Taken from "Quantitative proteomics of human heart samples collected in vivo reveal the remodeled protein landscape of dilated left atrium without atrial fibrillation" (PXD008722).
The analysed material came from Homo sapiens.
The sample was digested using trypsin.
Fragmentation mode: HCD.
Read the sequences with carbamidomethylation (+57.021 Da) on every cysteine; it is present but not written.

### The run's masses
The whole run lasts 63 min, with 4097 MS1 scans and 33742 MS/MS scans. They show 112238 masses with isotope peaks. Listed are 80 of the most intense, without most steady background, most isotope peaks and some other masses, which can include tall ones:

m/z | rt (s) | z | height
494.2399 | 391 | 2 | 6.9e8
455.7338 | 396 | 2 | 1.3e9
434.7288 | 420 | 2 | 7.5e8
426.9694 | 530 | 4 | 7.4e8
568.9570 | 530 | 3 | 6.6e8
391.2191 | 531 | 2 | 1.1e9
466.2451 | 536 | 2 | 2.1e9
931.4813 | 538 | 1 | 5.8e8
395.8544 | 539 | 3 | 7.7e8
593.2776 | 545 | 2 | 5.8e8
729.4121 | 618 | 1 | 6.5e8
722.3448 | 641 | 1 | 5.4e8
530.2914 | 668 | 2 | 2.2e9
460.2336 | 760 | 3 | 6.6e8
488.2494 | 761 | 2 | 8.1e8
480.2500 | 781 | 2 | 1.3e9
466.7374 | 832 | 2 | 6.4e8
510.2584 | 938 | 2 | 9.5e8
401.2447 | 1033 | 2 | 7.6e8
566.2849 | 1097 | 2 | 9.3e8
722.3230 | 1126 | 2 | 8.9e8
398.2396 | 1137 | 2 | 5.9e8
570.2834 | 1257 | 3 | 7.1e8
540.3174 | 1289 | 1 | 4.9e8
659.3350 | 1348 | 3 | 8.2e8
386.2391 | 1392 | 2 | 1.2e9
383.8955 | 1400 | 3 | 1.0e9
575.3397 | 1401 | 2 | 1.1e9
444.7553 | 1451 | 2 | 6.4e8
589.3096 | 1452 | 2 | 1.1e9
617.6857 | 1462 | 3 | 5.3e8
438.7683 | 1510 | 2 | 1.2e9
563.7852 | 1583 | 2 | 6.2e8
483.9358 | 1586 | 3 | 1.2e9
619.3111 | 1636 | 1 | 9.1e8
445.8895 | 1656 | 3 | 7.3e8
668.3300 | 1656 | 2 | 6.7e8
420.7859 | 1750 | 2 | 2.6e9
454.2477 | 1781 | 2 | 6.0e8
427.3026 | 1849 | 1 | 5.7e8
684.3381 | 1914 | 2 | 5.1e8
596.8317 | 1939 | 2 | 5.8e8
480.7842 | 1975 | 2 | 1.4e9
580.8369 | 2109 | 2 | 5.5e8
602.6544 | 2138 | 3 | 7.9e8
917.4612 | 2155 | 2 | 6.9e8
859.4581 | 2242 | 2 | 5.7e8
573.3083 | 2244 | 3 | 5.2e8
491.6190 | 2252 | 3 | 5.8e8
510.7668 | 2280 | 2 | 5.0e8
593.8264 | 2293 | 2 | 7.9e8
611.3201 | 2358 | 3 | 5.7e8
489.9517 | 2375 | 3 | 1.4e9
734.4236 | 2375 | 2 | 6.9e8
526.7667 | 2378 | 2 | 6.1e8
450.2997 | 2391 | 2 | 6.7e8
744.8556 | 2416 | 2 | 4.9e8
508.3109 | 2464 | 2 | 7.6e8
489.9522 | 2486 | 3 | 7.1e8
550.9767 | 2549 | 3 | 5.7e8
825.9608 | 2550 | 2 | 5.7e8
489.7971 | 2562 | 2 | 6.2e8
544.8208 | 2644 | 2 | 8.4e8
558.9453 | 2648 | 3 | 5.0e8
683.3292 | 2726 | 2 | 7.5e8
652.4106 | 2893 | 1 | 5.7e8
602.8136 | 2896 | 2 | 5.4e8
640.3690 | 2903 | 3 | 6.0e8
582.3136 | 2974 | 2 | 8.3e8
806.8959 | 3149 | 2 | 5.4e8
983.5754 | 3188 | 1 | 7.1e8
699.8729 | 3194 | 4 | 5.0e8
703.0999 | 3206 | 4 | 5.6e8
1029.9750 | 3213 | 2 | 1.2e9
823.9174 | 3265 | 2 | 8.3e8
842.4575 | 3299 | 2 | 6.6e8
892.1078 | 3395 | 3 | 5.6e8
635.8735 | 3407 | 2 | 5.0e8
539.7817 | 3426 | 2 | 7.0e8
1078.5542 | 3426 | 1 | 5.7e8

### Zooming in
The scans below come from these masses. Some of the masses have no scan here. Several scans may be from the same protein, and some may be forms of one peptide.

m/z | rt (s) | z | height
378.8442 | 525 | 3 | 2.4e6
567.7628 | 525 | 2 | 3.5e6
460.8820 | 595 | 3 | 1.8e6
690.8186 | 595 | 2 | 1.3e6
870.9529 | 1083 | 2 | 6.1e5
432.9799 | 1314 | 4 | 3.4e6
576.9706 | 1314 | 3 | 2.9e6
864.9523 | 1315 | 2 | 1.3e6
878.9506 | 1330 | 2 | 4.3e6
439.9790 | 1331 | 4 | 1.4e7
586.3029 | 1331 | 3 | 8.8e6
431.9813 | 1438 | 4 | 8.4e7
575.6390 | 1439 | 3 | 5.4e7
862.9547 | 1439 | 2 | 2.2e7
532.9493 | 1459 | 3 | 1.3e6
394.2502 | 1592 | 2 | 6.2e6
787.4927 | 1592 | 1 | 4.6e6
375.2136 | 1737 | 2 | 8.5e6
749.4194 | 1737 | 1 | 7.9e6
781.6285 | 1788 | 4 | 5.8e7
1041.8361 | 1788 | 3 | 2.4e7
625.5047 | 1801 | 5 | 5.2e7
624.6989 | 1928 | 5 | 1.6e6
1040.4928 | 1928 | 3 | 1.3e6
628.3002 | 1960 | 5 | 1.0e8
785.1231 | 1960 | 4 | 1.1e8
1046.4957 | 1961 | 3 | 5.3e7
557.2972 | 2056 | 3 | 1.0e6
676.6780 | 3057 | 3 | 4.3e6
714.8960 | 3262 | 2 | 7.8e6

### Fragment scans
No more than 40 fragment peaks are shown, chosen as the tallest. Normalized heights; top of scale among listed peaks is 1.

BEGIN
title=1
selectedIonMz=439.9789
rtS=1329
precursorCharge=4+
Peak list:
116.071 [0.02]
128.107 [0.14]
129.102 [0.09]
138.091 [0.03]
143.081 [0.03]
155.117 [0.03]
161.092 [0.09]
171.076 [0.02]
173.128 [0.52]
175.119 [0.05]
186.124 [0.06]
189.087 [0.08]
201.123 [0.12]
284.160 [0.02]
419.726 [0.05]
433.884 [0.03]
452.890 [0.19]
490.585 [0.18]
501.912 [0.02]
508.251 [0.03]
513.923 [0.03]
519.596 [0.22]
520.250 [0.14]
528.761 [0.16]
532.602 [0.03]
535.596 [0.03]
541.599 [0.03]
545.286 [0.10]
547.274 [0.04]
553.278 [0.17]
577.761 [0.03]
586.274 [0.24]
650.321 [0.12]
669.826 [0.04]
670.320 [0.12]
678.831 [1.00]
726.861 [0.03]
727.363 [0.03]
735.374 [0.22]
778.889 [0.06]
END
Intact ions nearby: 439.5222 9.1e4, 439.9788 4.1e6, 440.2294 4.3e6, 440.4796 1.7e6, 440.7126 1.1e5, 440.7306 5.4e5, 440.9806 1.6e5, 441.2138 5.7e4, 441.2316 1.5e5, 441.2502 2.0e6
Candidate: VTSLGKDW[Dioxidation]HRPCLR [fairly confident, 90%]
Source protein: Cysteine-rich protein 2 (CRIP2, P52943)
Fragment ions: 161.092 -> internal-TS-28; 171.076 -> internal-TS-18; 173.128 -> a2; 175.119 -> y1; 186.124 -> internal-GK; 189.087 -> internal-TS; 201.123 -> b2; 419.726 -> y6(2+); 433.884 -> y9(3+); 452.890 -> y10(3+); 490.585 -> y11(3+); 519.596 -> y12(3+); 520.250 -> b9-17(2+); 528.761 -> b9(2+); 545.286 -> y4; 553.278 -> y13(3+); 577.761 -> y8-17(2+); 586.274 -> y8(2+); 650.321 -> y9(2+); 669.826 -> y10-18(2+); 670.320 -> y10-17(2+); 678.831 -> y10(2+); 726.861 -> y11-17(2+); 727.363 -> y11-17(2+) isotope; 735.374 -> y11(2+); 778.889 -> y12(2+)

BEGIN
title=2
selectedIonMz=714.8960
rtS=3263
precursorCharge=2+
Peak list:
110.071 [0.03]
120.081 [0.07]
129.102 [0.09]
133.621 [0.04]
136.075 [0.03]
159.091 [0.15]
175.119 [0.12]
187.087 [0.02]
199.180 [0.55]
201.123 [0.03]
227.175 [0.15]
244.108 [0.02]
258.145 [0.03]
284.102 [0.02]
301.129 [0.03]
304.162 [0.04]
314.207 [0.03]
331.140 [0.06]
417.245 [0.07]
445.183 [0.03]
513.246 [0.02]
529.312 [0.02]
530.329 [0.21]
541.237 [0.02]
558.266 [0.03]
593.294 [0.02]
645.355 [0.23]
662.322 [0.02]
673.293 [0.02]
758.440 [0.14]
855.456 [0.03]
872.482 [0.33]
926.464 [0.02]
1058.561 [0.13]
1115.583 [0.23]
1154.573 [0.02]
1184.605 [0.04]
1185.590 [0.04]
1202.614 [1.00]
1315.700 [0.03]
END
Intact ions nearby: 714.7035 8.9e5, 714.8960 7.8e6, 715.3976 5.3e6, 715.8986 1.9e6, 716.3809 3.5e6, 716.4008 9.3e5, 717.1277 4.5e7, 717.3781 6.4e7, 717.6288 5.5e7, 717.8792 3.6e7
Candidate: LISGWNIDILER [confident, 99%]
Source protein: Myomesin-3 (MYOM3, Q5VTT5)
Fragment ions: 159.091 -> imm W; 175.119 -> y1; 199.180 -> a2; 201.123 -> internal-IS; 227.175 -> b2; 244.108 -> internal-GW; 258.145 -> internal-ISG; 301.129 -> internal-WN; 304.162 -> y2; 314.207 -> b3; 331.140 -> internal-SGW; 417.245 -> y3; 445.183 -> internal-SGWN; 530.329 -> y4; 593.294 -> y10-17(2+); 645.355 -> y5; 758.440 -> y6; 855.456 -> y7-17; 872.482 -> y7; 1058.561 -> y8; 1115.583 -> y9; 1184.605 -> y10-18; 1185.590 -> y10-17; 1202.614 -> y10; 1315.700 -> y11

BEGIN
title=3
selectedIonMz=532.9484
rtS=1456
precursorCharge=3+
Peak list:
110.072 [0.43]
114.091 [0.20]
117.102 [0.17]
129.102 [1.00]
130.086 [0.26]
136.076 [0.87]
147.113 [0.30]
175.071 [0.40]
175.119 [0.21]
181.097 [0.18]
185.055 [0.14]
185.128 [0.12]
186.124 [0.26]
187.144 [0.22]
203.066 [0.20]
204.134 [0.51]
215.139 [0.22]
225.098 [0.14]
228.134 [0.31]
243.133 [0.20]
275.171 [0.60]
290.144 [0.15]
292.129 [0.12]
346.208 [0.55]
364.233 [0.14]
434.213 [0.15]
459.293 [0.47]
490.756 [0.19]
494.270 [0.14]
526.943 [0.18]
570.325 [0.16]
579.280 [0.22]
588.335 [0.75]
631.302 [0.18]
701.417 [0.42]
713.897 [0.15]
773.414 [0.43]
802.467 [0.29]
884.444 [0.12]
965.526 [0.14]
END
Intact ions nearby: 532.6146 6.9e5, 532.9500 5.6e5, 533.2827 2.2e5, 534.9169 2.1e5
Candidate: DSDKGKYTLEIAAGK at M+1 [confident, 99%]
Source protein: Myomesin-3 (MYOM3, Q5VTT5)
Fragment ions: 129.102 -> y1-18; 130.086 -> y1-17; 136.076 -> imm Y; 147.113 -> y1; 175.071 -> a2; 185.055 -> b2-18; 185.128 -> internal-IA; 186.124 -> y2-18; 187.144 -> internal-TL-28; 203.066 -> b2; 204.134 -> y2; 215.139 -> internal-TL; 243.133 -> internal-LE; 275.171 -> y3; 346.208 -> y4; 459.293 -> y5; 494.270 -> y14(3+); 526.943 -> prec-17(3+); 570.325 -> y6-18; 588.335 -> y6; 631.302 -> b6; 701.417 -> y7; 802.467 -> y8; 965.526 -> y9

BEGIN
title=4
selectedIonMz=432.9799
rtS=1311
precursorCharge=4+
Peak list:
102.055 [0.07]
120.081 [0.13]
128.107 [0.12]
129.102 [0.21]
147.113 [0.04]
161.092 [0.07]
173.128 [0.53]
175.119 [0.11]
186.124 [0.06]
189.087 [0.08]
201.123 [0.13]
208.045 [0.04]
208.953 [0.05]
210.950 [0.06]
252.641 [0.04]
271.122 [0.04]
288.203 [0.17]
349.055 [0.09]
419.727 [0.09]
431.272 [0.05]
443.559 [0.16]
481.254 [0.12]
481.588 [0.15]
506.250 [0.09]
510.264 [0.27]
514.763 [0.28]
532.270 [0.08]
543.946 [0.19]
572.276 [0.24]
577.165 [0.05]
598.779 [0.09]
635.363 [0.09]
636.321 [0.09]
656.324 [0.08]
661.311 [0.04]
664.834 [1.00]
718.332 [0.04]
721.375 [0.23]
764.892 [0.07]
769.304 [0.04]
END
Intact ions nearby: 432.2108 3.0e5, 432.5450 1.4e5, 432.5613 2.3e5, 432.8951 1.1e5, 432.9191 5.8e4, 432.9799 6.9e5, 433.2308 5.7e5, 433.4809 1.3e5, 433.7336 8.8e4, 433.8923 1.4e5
Compared with scan 1, the neutral mass is about 28.00 Da lighter. The peaks in common include scan 1's b2, y1 and y6(2+). Shifted by that mass, divided by the ion's charge: that scan's b9(2+) to 514.763, y8(2+) to 572.276, y9(2+) to 636.321, y10(2+) to 664.834, y10(3+) to 443.559.
Candidate: VTSLGKDW[Trp->Kynurenin]HRPCLR [fairly confident, 90%]
Source protein: Cysteine-rich protein 2 (CRIP2, P52943)
Fragment ions: 161.092 -> internal-TS-28; 173.128 -> a2; 175.119 -> y1; 186.124 -> internal-GK; 189.087 -> internal-TS; 201.123 -> b2; 288.203 -> y2; 419.727 -> y6(2+); 443.559 -> y10(3+); 481.254 -> y11(3+); 481.588 -> y11(3+) isotope; 506.250 -> b9-17(2+); 510.264 -> y12(3+); 514.763 -> b9(2+); 543.946 -> y13(3+); 572.276 -> y8(2+); 636.321 -> y9(2+); 656.324 -> y10-17(2+); 664.834 -> y10(2+); 721.375 -> y11(2+); 764.892 -> y12(2+)

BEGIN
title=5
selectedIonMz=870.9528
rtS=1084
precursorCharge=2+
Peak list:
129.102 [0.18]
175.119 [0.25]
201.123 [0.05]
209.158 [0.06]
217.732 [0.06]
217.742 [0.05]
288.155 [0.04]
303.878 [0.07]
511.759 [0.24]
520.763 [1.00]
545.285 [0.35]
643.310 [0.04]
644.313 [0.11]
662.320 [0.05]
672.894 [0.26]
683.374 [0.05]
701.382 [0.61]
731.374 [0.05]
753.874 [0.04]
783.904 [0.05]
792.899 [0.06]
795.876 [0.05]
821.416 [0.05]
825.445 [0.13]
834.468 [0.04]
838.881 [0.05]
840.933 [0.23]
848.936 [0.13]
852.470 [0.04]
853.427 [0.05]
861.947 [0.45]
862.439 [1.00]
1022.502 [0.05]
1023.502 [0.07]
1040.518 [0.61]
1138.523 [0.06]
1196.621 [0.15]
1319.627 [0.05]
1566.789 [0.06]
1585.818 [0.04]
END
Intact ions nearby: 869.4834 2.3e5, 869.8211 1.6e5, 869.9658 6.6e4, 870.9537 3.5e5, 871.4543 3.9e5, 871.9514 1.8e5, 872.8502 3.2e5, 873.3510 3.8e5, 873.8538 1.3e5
Compared with scan 4, the neutral mass is about 12.00 Da heavier. Shared peaks include that scan's b2 and y1. Moved by the same mass, divided by the ion's charge: that scan's b9(2+) to 520.763.
Candidate: VTSLGKDW[Oxidation]HRPCLR [tentative, 55%]
Source protein: Cysteine-rich protein 2 (CRIP2, P52943), if the peptide is right
Fragment ions: 175.119 -> y1; 201.123 -> b2; 288.155 -> b3; 511.759 -> b9-18(2+); 520.763 -> b9(2+); 545.285 -> y4; 662.320 -> y10-17(2+); 683.374 -> b7-18; 701.382 -> b7; 783.904 -> b13(2+); 821.416 -> y13(2+); 861.947 -> prec-18(2+); 862.439 -> prec-17(2+); 1022.502 -> b9-18; 1023.502 -> b9-17; 1040.518 -> b9; 1138.523 -> y8-17; 1196.621 -> b10; 1566.789 -> b13

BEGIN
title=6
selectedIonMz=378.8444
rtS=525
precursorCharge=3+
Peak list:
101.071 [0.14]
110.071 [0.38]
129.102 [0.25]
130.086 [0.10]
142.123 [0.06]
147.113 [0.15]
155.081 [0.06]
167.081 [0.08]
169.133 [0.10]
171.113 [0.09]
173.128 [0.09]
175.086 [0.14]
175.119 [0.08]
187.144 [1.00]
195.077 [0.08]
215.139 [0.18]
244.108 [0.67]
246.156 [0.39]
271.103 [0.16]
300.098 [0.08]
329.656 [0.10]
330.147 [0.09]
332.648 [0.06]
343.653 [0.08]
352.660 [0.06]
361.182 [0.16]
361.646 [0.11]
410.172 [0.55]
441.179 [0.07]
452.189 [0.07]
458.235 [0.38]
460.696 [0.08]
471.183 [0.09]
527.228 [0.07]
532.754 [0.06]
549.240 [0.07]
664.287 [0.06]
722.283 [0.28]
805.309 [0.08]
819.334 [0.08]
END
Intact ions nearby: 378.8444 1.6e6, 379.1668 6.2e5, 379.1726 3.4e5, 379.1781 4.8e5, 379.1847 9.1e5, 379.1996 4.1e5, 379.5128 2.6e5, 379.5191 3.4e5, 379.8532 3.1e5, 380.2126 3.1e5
Candidate: TLTPGGHAEHD [confident, 99%]
Source protein: Cysteine-rich protein 2 (CRIP2, P52943)
Fragment ions: 110.071 -> imm H; 155.081 -> internal-PG; 187.144 -> a2; 215.139 -> b2; 271.103 -> y2; 361.646 -> y7(2+); 410.172 -> y8(2+); 460.696 -> y9(2+); 471.183 -> y4; 549.240 -> internal-PGGHAE; 722.283 -> y7; 819.334 -> y8

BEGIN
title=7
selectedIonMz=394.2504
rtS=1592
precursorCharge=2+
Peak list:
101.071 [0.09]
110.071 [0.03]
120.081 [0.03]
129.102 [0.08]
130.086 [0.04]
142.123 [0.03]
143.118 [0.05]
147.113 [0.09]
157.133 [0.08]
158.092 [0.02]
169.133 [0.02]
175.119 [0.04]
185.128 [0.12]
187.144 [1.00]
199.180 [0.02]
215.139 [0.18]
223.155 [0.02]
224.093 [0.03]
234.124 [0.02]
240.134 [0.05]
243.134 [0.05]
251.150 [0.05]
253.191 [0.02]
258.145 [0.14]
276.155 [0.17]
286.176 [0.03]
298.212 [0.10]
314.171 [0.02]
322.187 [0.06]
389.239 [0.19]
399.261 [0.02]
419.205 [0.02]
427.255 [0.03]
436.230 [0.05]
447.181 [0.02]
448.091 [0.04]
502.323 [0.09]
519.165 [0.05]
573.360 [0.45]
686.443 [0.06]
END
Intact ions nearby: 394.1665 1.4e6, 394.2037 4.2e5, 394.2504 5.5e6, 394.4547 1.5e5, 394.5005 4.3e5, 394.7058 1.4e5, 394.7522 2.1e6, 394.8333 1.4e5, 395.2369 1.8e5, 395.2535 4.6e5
Candidate: TLAIIEK [confident, 99%]
Source protein: Myomesin-3 (MYOM3, Q5VTT5)
Fragment ions: 129.102 -> y1-18; 130.086 -> y1-17; 147.113 -> y1; 157.133 -> internal-LA-28; 185.128 -> internal-LA; 187.144 -> a2; 215.139 -> b2; 243.134 -> internal-IE; 258.145 -> y2-18; 276.155 -> y2; 286.176 -> b3; 298.212 -> internal-LAI; 389.239 -> y3; 399.261 -> b4; 427.255 -> internal-AIIE; 502.323 -> y4; 573.360 -> y5; 686.443 -> y6

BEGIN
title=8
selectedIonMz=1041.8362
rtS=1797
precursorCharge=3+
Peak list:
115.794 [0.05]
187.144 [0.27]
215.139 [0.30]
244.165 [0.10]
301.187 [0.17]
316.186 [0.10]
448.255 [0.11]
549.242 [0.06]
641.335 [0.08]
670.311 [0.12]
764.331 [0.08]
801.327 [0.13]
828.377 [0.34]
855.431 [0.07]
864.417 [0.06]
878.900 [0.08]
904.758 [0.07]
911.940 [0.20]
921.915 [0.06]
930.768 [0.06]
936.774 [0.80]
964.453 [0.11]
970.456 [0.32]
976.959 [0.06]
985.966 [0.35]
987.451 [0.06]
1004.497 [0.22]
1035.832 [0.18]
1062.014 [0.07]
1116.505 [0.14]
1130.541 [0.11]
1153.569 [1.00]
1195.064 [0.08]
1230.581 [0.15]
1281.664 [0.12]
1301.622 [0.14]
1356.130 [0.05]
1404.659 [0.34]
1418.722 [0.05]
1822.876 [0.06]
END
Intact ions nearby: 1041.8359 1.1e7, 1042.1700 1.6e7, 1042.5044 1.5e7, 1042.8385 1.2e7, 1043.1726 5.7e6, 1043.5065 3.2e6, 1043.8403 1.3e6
Relative to scan 6, the neutral mass is about 1988.98 Da heavier. Shared peaks include scan 6's b2. Moved by the same mass, divided by the ion's charge: scan 6's y7(2+) to 1356.130 (y24(2+) here), y8(2+) to 1404.659 (y25(2+) here).
Candidate: TLTPGGHAEHDGKPFCHKPCYATLFGPK [confident, 99%]
Source protein: Cysteine-rich protein 2 (CRIP2, P52943)
Fragment ions: 187.144 -> a2; 215.139 -> b2; 244.165 -> y2; 301.187 -> y3; 316.186 -> b3; 448.255 -> y4; 549.242 -> internal-PGGHAE; 641.335 -> y11(2+); 670.311 -> internal-PFCHK; 864.417 -> b9; 911.940 -> y15(2+); 921.915 -> b17(2+); 936.774 -> y25(3+); 970.456 -> y26(3+); 976.959 -> b18-18(2+); 985.966 -> b18(2+); 1004.497 -> y17(2+); 1035.832 -> prec-18(3+); 1062.014 -> y18(2+); 1116.505 -> b11; 1130.541 -> y19(2+); 1153.569 -> y10; 1195.064 -> y20(2+); 1230.581 -> y21(2+); 1281.664 -> y11; 1301.622 -> b13; 1356.130 -> y24(2+); 1404.659 -> y25(2+); 1418.722 -> y12; 1822.876 -> y15

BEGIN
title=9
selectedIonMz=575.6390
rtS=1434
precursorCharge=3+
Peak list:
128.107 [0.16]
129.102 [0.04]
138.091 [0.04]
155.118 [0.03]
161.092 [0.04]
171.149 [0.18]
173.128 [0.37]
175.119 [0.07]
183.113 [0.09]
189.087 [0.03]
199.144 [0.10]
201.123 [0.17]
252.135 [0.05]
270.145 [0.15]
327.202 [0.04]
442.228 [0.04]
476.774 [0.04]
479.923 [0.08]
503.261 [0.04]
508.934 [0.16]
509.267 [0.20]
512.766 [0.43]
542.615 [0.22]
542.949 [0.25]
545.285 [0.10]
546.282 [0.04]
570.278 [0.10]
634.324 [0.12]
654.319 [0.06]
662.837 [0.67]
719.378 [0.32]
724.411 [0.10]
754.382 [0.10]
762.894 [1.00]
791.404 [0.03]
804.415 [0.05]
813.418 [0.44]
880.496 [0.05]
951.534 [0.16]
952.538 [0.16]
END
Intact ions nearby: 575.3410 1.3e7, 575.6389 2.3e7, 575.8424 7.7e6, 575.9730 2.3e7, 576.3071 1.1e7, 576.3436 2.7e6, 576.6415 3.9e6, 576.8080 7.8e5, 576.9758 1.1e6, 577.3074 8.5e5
Relative to scan 4, this peptide measures about 4.00 Da lighter. The peaks in common include scan 4's b2 and y1. Moved by the same mass, divided by the ion's charge: scan 4's b9(2+) to 512.766, y8(2+) to 570.278, y9(2+) to 634.324, y10(2+) to 662.837, y11(2+) to 719.378.
Candidate: VTSLGKDWHRPCLR [confident, 99%]
Source protein: Cysteine-rich protein 2 (CRIP2, P52943)
Fragment ions: 161.092 -> internal-TS-28; 173.128 -> a2; 175.119 -> y1; 183.113 -> b2-18; 189.087 -> internal-TS; 201.123 -> b2; 270.145 -> b3-18; 479.923 -> y11(3+); 508.934 -> y12(3+); 509.267 -> y12(3+) isotope; 512.766 -> b9(2+); 542.615 -> y13(3+); 542.949 -> y13(3+) isotope; 545.285 -> y4; 570.278 -> y8(2+); 634.324 -> y9(2+); 654.319 -> y10-17(2+); 662.837 -> y10(2+); 719.378 -> y11(2+); 754.382 -> y12-17(2+); 762.894 -> y12(2+); 804.415 -> y13-18(2+); 813.418 -> y13(2+)
Probable second peptide in the scan: VVAGVANALAHK/2 at m/z 575.34, with 199.144 -> b2; 327.202 -> b4; 724.411 -> y7; 880.496 -> y9; 951.534 -> y10

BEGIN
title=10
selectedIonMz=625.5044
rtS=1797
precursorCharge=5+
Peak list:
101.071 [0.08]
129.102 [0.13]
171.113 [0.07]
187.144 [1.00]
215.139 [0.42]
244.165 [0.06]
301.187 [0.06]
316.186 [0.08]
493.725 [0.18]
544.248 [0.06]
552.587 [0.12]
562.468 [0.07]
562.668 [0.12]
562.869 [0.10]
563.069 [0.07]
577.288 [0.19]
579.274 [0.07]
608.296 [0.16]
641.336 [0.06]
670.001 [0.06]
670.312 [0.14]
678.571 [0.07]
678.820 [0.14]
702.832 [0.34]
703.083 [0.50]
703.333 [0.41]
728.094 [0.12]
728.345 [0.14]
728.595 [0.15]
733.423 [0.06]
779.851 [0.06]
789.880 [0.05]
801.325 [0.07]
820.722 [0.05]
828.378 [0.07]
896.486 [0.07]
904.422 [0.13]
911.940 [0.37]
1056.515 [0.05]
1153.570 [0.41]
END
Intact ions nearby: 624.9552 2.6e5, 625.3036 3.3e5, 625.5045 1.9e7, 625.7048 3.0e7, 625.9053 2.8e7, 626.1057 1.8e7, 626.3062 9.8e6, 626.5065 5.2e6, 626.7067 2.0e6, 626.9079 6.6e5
The same neutral mass as scan 8, in a different charge state and at about the same time. Recurring here: scan 8's b2, b3, y2, y3, y10, y11(2+) and y15(2+).
Candidate: TLTPGGHAEHDGKPFCHKPCYATLFGPK [confident, 99%]
Source protein: Cysteine-rich protein 2 (CRIP2, P52943)
Fragment ions: 129.102 -> y1-18; 187.144 -> a2; 215.139 -> b2; 244.165 -> y2; 301.187 -> y3; 316.186 -> b3; 562.468 -> y25(5+); 562.668 -> y25(5+) isotope; 562.869 -> y25(5+) 2nd isotope; 563.069 -> y25(5+) 3rd isotope; 577.288 -> y10(2+); 608.296 -> y15(3+); 641.336 -> y11(2+); 670.001 -> y17(3+); 670.312 -> internal-PFCHK; 733.423 -> y7; 789.880 -> y13(2+); 820.722 -> y21(3+); 896.486 -> y8; 904.422 -> y24(3+); 911.940 -> y15(2+); 1056.515 -> y9; 1153.570 -> y10

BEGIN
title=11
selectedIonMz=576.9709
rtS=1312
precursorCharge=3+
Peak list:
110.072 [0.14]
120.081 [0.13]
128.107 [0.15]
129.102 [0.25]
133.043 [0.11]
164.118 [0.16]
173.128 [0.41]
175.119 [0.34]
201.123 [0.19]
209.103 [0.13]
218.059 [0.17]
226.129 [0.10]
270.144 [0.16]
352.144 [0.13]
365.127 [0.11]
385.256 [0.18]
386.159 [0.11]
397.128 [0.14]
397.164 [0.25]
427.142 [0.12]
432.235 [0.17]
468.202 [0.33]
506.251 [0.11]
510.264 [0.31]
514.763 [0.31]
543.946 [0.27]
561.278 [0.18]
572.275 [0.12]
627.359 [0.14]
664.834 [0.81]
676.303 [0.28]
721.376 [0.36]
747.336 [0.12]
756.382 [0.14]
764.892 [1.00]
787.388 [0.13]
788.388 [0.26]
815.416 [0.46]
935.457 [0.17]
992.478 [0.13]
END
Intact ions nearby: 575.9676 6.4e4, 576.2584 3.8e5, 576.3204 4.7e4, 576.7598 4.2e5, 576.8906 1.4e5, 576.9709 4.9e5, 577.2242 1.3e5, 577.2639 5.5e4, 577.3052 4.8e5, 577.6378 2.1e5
Same neutral mass as scan 4, at another charge and at about the same time. Recurring here: that scan's b9(2+), y1, y8(2+), y10(2+), y11(2+), y12(2+), y12(3+) and y13(3+).
Candidate: VTSLGKDW[Trp->Kynurenin]HRPCLR [leaning, 80%]
Source protein: Cysteine-rich protein 2 (CRIP2, P52943), if the peptide is right
Fragment ions: 110.072 -> imm H; 133.043 -> imm C(cam); 173.128 -> a2; 175.119 -> y1; 201.123 -> b2; 270.144 -> b3-18; 506.251 -> b9-17(2+); 510.264 -> y12(3+); 514.763 -> b9(2+); 543.946 -> y13(3+); 572.275 -> y8(2+); 664.834 -> y10(2+); 721.376 -> y11(2+); 756.382 -> y12-17(2+); 764.892 -> y12(2+); 815.416 -> y13(2+)

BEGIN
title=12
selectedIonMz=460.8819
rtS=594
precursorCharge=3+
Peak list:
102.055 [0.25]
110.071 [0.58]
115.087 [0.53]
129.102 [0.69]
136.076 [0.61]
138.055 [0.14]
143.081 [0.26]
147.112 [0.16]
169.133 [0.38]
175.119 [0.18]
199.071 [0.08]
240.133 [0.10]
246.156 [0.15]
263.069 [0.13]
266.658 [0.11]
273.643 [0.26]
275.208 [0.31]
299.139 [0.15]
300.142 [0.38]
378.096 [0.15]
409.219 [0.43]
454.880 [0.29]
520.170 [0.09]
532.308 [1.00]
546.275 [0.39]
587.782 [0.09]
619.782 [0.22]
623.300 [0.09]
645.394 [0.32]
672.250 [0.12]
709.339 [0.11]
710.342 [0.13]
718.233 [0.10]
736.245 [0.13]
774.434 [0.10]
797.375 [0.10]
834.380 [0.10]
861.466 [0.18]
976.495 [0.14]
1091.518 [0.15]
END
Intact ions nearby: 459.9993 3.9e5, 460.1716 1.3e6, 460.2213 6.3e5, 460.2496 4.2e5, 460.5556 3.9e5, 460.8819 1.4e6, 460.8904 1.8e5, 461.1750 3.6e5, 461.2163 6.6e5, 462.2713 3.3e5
Candidate: AAM[Oxidation]DN[Deamidated]SEIAGEKK [confident, 99%]
Source protein: MICOS complex subunit MIC60 (IMMT, Q16891)
Fragment ions: 102.055 -> imm E; 115.087 -> a2; 129.102 -> y1-18; 143.081 -> b2; 147.112 -> y1; 263.069 -> internal-M[Oxidation]D; 266.658 -> y5(2+); 275.208 -> y2; 378.096 -> internal-M[Oxidation]DN[Deamidated]; 454.880 -> prec-18(3+); 520.170 -> b5; 532.308 -> y5; 587.782 -> y11-64(2+); 619.782 -> y11(2+); 645.394 -> y6; 672.250 -> b7-64; 718.233 -> b7-18; 736.245 -> b7; 774.434 -> y7; 861.466 -> y8; 976.495 -> y9; 1091.518 -> y10

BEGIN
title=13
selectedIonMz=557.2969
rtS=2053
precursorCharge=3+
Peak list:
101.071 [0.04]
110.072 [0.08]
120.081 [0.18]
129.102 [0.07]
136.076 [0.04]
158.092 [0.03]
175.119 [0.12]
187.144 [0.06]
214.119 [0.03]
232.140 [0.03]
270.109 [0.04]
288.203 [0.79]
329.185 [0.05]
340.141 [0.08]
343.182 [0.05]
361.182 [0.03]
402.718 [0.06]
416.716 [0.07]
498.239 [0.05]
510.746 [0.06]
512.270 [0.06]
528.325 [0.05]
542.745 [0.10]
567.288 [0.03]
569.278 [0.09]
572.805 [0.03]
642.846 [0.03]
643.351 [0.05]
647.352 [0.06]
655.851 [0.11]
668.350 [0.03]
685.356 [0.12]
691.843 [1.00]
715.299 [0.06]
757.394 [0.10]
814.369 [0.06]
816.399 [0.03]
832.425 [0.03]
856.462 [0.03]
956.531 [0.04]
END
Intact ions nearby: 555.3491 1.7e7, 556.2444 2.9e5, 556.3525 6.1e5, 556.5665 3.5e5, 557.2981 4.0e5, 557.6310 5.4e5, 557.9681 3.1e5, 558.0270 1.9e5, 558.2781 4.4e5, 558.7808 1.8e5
Candidate: no peptide assigned

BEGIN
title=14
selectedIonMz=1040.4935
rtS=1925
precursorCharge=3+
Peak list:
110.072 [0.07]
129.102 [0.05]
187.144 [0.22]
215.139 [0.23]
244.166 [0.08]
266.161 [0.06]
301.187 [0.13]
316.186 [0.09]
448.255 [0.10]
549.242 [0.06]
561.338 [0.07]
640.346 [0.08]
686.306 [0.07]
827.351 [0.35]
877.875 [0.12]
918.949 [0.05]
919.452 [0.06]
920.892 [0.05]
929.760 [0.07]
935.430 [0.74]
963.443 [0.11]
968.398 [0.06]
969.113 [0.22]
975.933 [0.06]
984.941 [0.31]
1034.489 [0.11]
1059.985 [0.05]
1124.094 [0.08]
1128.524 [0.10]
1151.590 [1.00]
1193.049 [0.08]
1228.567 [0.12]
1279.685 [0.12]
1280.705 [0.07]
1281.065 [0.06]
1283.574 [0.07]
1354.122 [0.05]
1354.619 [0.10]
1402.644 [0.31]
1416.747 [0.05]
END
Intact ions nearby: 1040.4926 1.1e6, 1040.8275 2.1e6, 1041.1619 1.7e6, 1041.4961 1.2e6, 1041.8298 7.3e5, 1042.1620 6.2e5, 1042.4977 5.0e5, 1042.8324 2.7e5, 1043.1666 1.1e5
Relative to scan 6, this peptide measures about 1984.95 Da heavier. The peaks in common include that scan's b2. Moved by the same mass, divided by the ion's charge: scan 6's y7(2+) to 1354.122 (y24(2+) here), y8(2+) to 1402.644 (y25(2+) here).
Candidate: TLTPGGHAEHD[Dehydrated]GQPYCHKPCYGILFGPK [fairly confident, 85%]
Source protein: Cysteine-rich protein 2 (CRIP2, P52943)
Fragment ions: 110.072 -> imm H; 129.102 -> y1-18; 187.144 -> a2; 215.139 -> b2; 244.166 -> y2; 266.161 -> internal-HK; 301.187 -> y3; 316.186 -> b3; 448.255 -> y4; 549.242 -> internal-PGGHAE; 561.338 -> y5; 640.346 -> y11(2+); 686.306 -> internal-PYCHK; 918.949 -> y15(2+); 919.452 -> y15(2+) isotope; 920.892 -> b17(2+); 935.430 -> y25(3+); 969.113 -> y26(3+); 975.933 -> b18-18(2+); 984.941 -> b18(2+); 1034.489 -> prec-18(3+); 1128.524 -> y19(2+); 1151.590 -> y10; 1193.049 -> y20(2+); 1228.567 -> y21(2+); 1279.685 -> y11; 1283.574 -> b13; 1354.122 -> y24(2+); 1354.619 -> y24(2+) isotope; 1402.644 -> y25(2+); 1416.747 -> y12

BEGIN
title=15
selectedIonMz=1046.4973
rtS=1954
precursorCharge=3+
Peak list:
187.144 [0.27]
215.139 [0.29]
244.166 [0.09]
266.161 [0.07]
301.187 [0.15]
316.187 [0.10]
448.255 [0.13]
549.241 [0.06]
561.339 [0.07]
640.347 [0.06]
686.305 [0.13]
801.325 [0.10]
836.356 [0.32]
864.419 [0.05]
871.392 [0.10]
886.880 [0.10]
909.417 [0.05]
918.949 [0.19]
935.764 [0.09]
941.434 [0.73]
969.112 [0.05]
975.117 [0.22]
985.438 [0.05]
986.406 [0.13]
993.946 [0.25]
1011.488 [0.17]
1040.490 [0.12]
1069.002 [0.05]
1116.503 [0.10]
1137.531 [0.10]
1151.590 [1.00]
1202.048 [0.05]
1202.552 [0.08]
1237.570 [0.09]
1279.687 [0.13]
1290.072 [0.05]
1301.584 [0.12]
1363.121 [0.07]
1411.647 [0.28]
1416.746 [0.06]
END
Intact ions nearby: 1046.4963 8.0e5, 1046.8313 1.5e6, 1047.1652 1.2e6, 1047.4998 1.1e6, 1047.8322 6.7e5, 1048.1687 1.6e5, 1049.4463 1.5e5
Compared with scan 14, this peptide measures about 18.01 Da heavier. The peaks in common include that scan's y3, y4, y5, y10, y11, y11(2+), y12 and y15(2+). Moved by the same mass, divided by the ion's charge: that scan's b13 to 1301.584, b18(2+) to 993.946, y19(2+) to 1137.531, y20(2+) to 1202.048, y21(2+) to 1237.570.
Candidate: TLTPGGHAEHDGQPYCHKPCYGILFGPK [confident, 99%]
Source protein: Cysteine-rich protein 2 (CRIP2, P52943)
Fragment ions: 187.144 -> a2; 215.139 -> b2; 244.166 -> y2; 266.161 -> internal-HK; 301.187 -> y3; 316.187 -> b3; 448.255 -> y4; 549.241 -> internal-PGGHAE; 561.339 -> y5; 640.347 -> y11(2+); 686.305 -> internal-PYCHK; 864.419 -> b9; 918.949 -> y15(2+); 941.434 -> y25(3+); 975.117 -> y26(3+); 985.438 -> b18-17(2+); 993.946 -> b18(2+); 1011.488 -> y17(2+); 1040.490 -> prec-18(3+); 1069.002 -> y18(2+); 1116.503 -> b11; 1137.531 -> y19(2+); 1151.590 -> y10; 1202.048 -> y20(2+); 1202.552 -> y20(2+) isotope; 1237.570 -> y21(2+); 1279.687 -> y11; 1301.584 -> b13; 1363.121 -> y24(2+); 1411.647 -> y25(2+); 1416.746 -> y12

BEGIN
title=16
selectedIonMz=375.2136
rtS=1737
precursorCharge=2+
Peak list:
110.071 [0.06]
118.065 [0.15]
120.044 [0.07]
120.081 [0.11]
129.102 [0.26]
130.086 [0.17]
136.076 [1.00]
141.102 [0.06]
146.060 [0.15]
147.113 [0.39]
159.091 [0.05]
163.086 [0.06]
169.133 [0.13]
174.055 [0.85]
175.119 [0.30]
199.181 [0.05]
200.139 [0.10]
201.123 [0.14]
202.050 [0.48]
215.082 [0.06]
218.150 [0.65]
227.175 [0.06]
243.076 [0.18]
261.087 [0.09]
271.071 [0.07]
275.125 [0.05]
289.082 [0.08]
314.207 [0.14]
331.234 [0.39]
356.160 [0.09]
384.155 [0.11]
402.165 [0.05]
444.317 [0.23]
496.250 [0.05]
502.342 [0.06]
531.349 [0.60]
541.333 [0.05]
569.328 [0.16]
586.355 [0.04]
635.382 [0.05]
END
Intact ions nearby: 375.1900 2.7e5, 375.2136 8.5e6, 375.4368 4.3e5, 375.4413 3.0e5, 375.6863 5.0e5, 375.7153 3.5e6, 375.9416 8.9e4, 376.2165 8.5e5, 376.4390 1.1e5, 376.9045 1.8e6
Candidate: M[Oxidation]ASLLAK [confident, 99%]
Source protein: Surfeit locus protein 6 (SURF6, O75683)
Fragment ions: 129.102 -> y1-18; 130.086 -> y1-17; 147.113 -> y1; 200.139 -> y2-18; 201.123 -> y2-17; 218.150 -> y2; 314.207 -> y3-17; 331.234 -> y3; 444.317 -> y4; 531.349 -> y5

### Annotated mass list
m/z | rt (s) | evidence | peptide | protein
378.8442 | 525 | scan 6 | TLTPGGHAEHD | CRIP2
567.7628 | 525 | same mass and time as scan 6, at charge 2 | TLTPGGHAEHD | CRIP2
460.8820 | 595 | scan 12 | AAM[Oxidation]DN[Deamidated]SEIAGEKK | IMMT
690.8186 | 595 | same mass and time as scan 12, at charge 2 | AAM[Oxidation]DN[Deamidated]SEIAGEKK | IMMT
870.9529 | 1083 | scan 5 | VTSLGKDW[Oxidation]HRPCLR (uncertain) | CRIP2, if the peptide is right
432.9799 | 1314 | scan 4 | VTSLGKDW[Trp->Kynurenin]HRPCLR | CRIP2
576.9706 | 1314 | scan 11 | VTSLGKDW[Trp->Kynurenin]HRPCLR (uncertain) | CRIP2, if the peptide is right
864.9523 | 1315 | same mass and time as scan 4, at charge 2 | VTSLGKDW[Trp->Kynurenin]HRPCLR | CRIP2
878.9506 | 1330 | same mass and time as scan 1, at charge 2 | VTSLGKDW[Dioxidation]HRPCLR | CRIP2
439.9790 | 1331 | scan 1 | VTSLGKDW[Dioxidation]HRPCLR | CRIP2
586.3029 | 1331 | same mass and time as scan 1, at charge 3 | VTSLGKDW[Dioxidation]HRPCLR | CRIP2
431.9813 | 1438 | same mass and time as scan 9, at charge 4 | VTSLGKDWHRPCLR | CRIP2
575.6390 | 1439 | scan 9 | VTSLGKDWHRPCLR | CRIP2
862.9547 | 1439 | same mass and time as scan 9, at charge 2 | VTSLGKDWHRPCLR | CRIP2
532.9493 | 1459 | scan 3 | DSDKGKYTLEIAAGK at M+1 | MYOM3
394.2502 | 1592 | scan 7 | TLAIIEK | MYOM3
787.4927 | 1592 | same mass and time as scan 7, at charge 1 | TLAIIEK | MYOM3
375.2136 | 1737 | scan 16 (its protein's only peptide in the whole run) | M[Oxidation]ASLLAK | SURF6 (rests on one peptide)
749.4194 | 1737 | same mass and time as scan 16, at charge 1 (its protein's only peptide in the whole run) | M[Oxidation]ASLLAK | SURF6 (rests on one peptide)
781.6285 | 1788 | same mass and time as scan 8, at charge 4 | TLTPGGHAEHDGKPFCHKPCYATLFGPK | CRIP2
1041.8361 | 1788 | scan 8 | TLTPGGHAEHDGKPFCHKPCYATLFGPK | CRIP2
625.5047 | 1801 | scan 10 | TLTPGGHAEHDGKPFCHKPCYATLFGPK | CRIP2
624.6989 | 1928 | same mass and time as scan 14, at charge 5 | TLTPGGHAEHD[Dehydrated]GQPYCHKPCYGILFGPK | CRIP2
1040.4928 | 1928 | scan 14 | TLTPGGHAEHD[Dehydrated]GQPYCHKPCYGILFGPK | CRIP2
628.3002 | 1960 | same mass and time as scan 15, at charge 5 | TLTPGGHAEHDGQPYCHKPCYGILFGPK | CRIP2
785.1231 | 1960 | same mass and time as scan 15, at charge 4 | TLTPGGHAEHDGQPYCHKPCYGILFGPK | CRIP2
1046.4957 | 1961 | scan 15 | TLTPGGHAEHDGQPYCHKPCYGILFGPK | CRIP2
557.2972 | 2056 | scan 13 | not assigned | -
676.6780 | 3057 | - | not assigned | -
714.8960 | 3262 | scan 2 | LISGWNIDILER | MYOM3

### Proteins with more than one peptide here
- Scans 1, 4, 6, 8, 9, 10, 14 and 15: 4 peptides of Cysteine-rich protein 2 (CRIP2, P52943). These scans cover residues 38-65, 139-152 and 159-186 of its 208 residues. Scans 5 and 11 may belong here too.
- Scans 2, 3 and 7: 3 peptides of Myomesin-3 (MYOM3, Q5VTT5). These scans cover residues 1008-1019, 1285-1299 and 1325-1331 of its 1437 residues.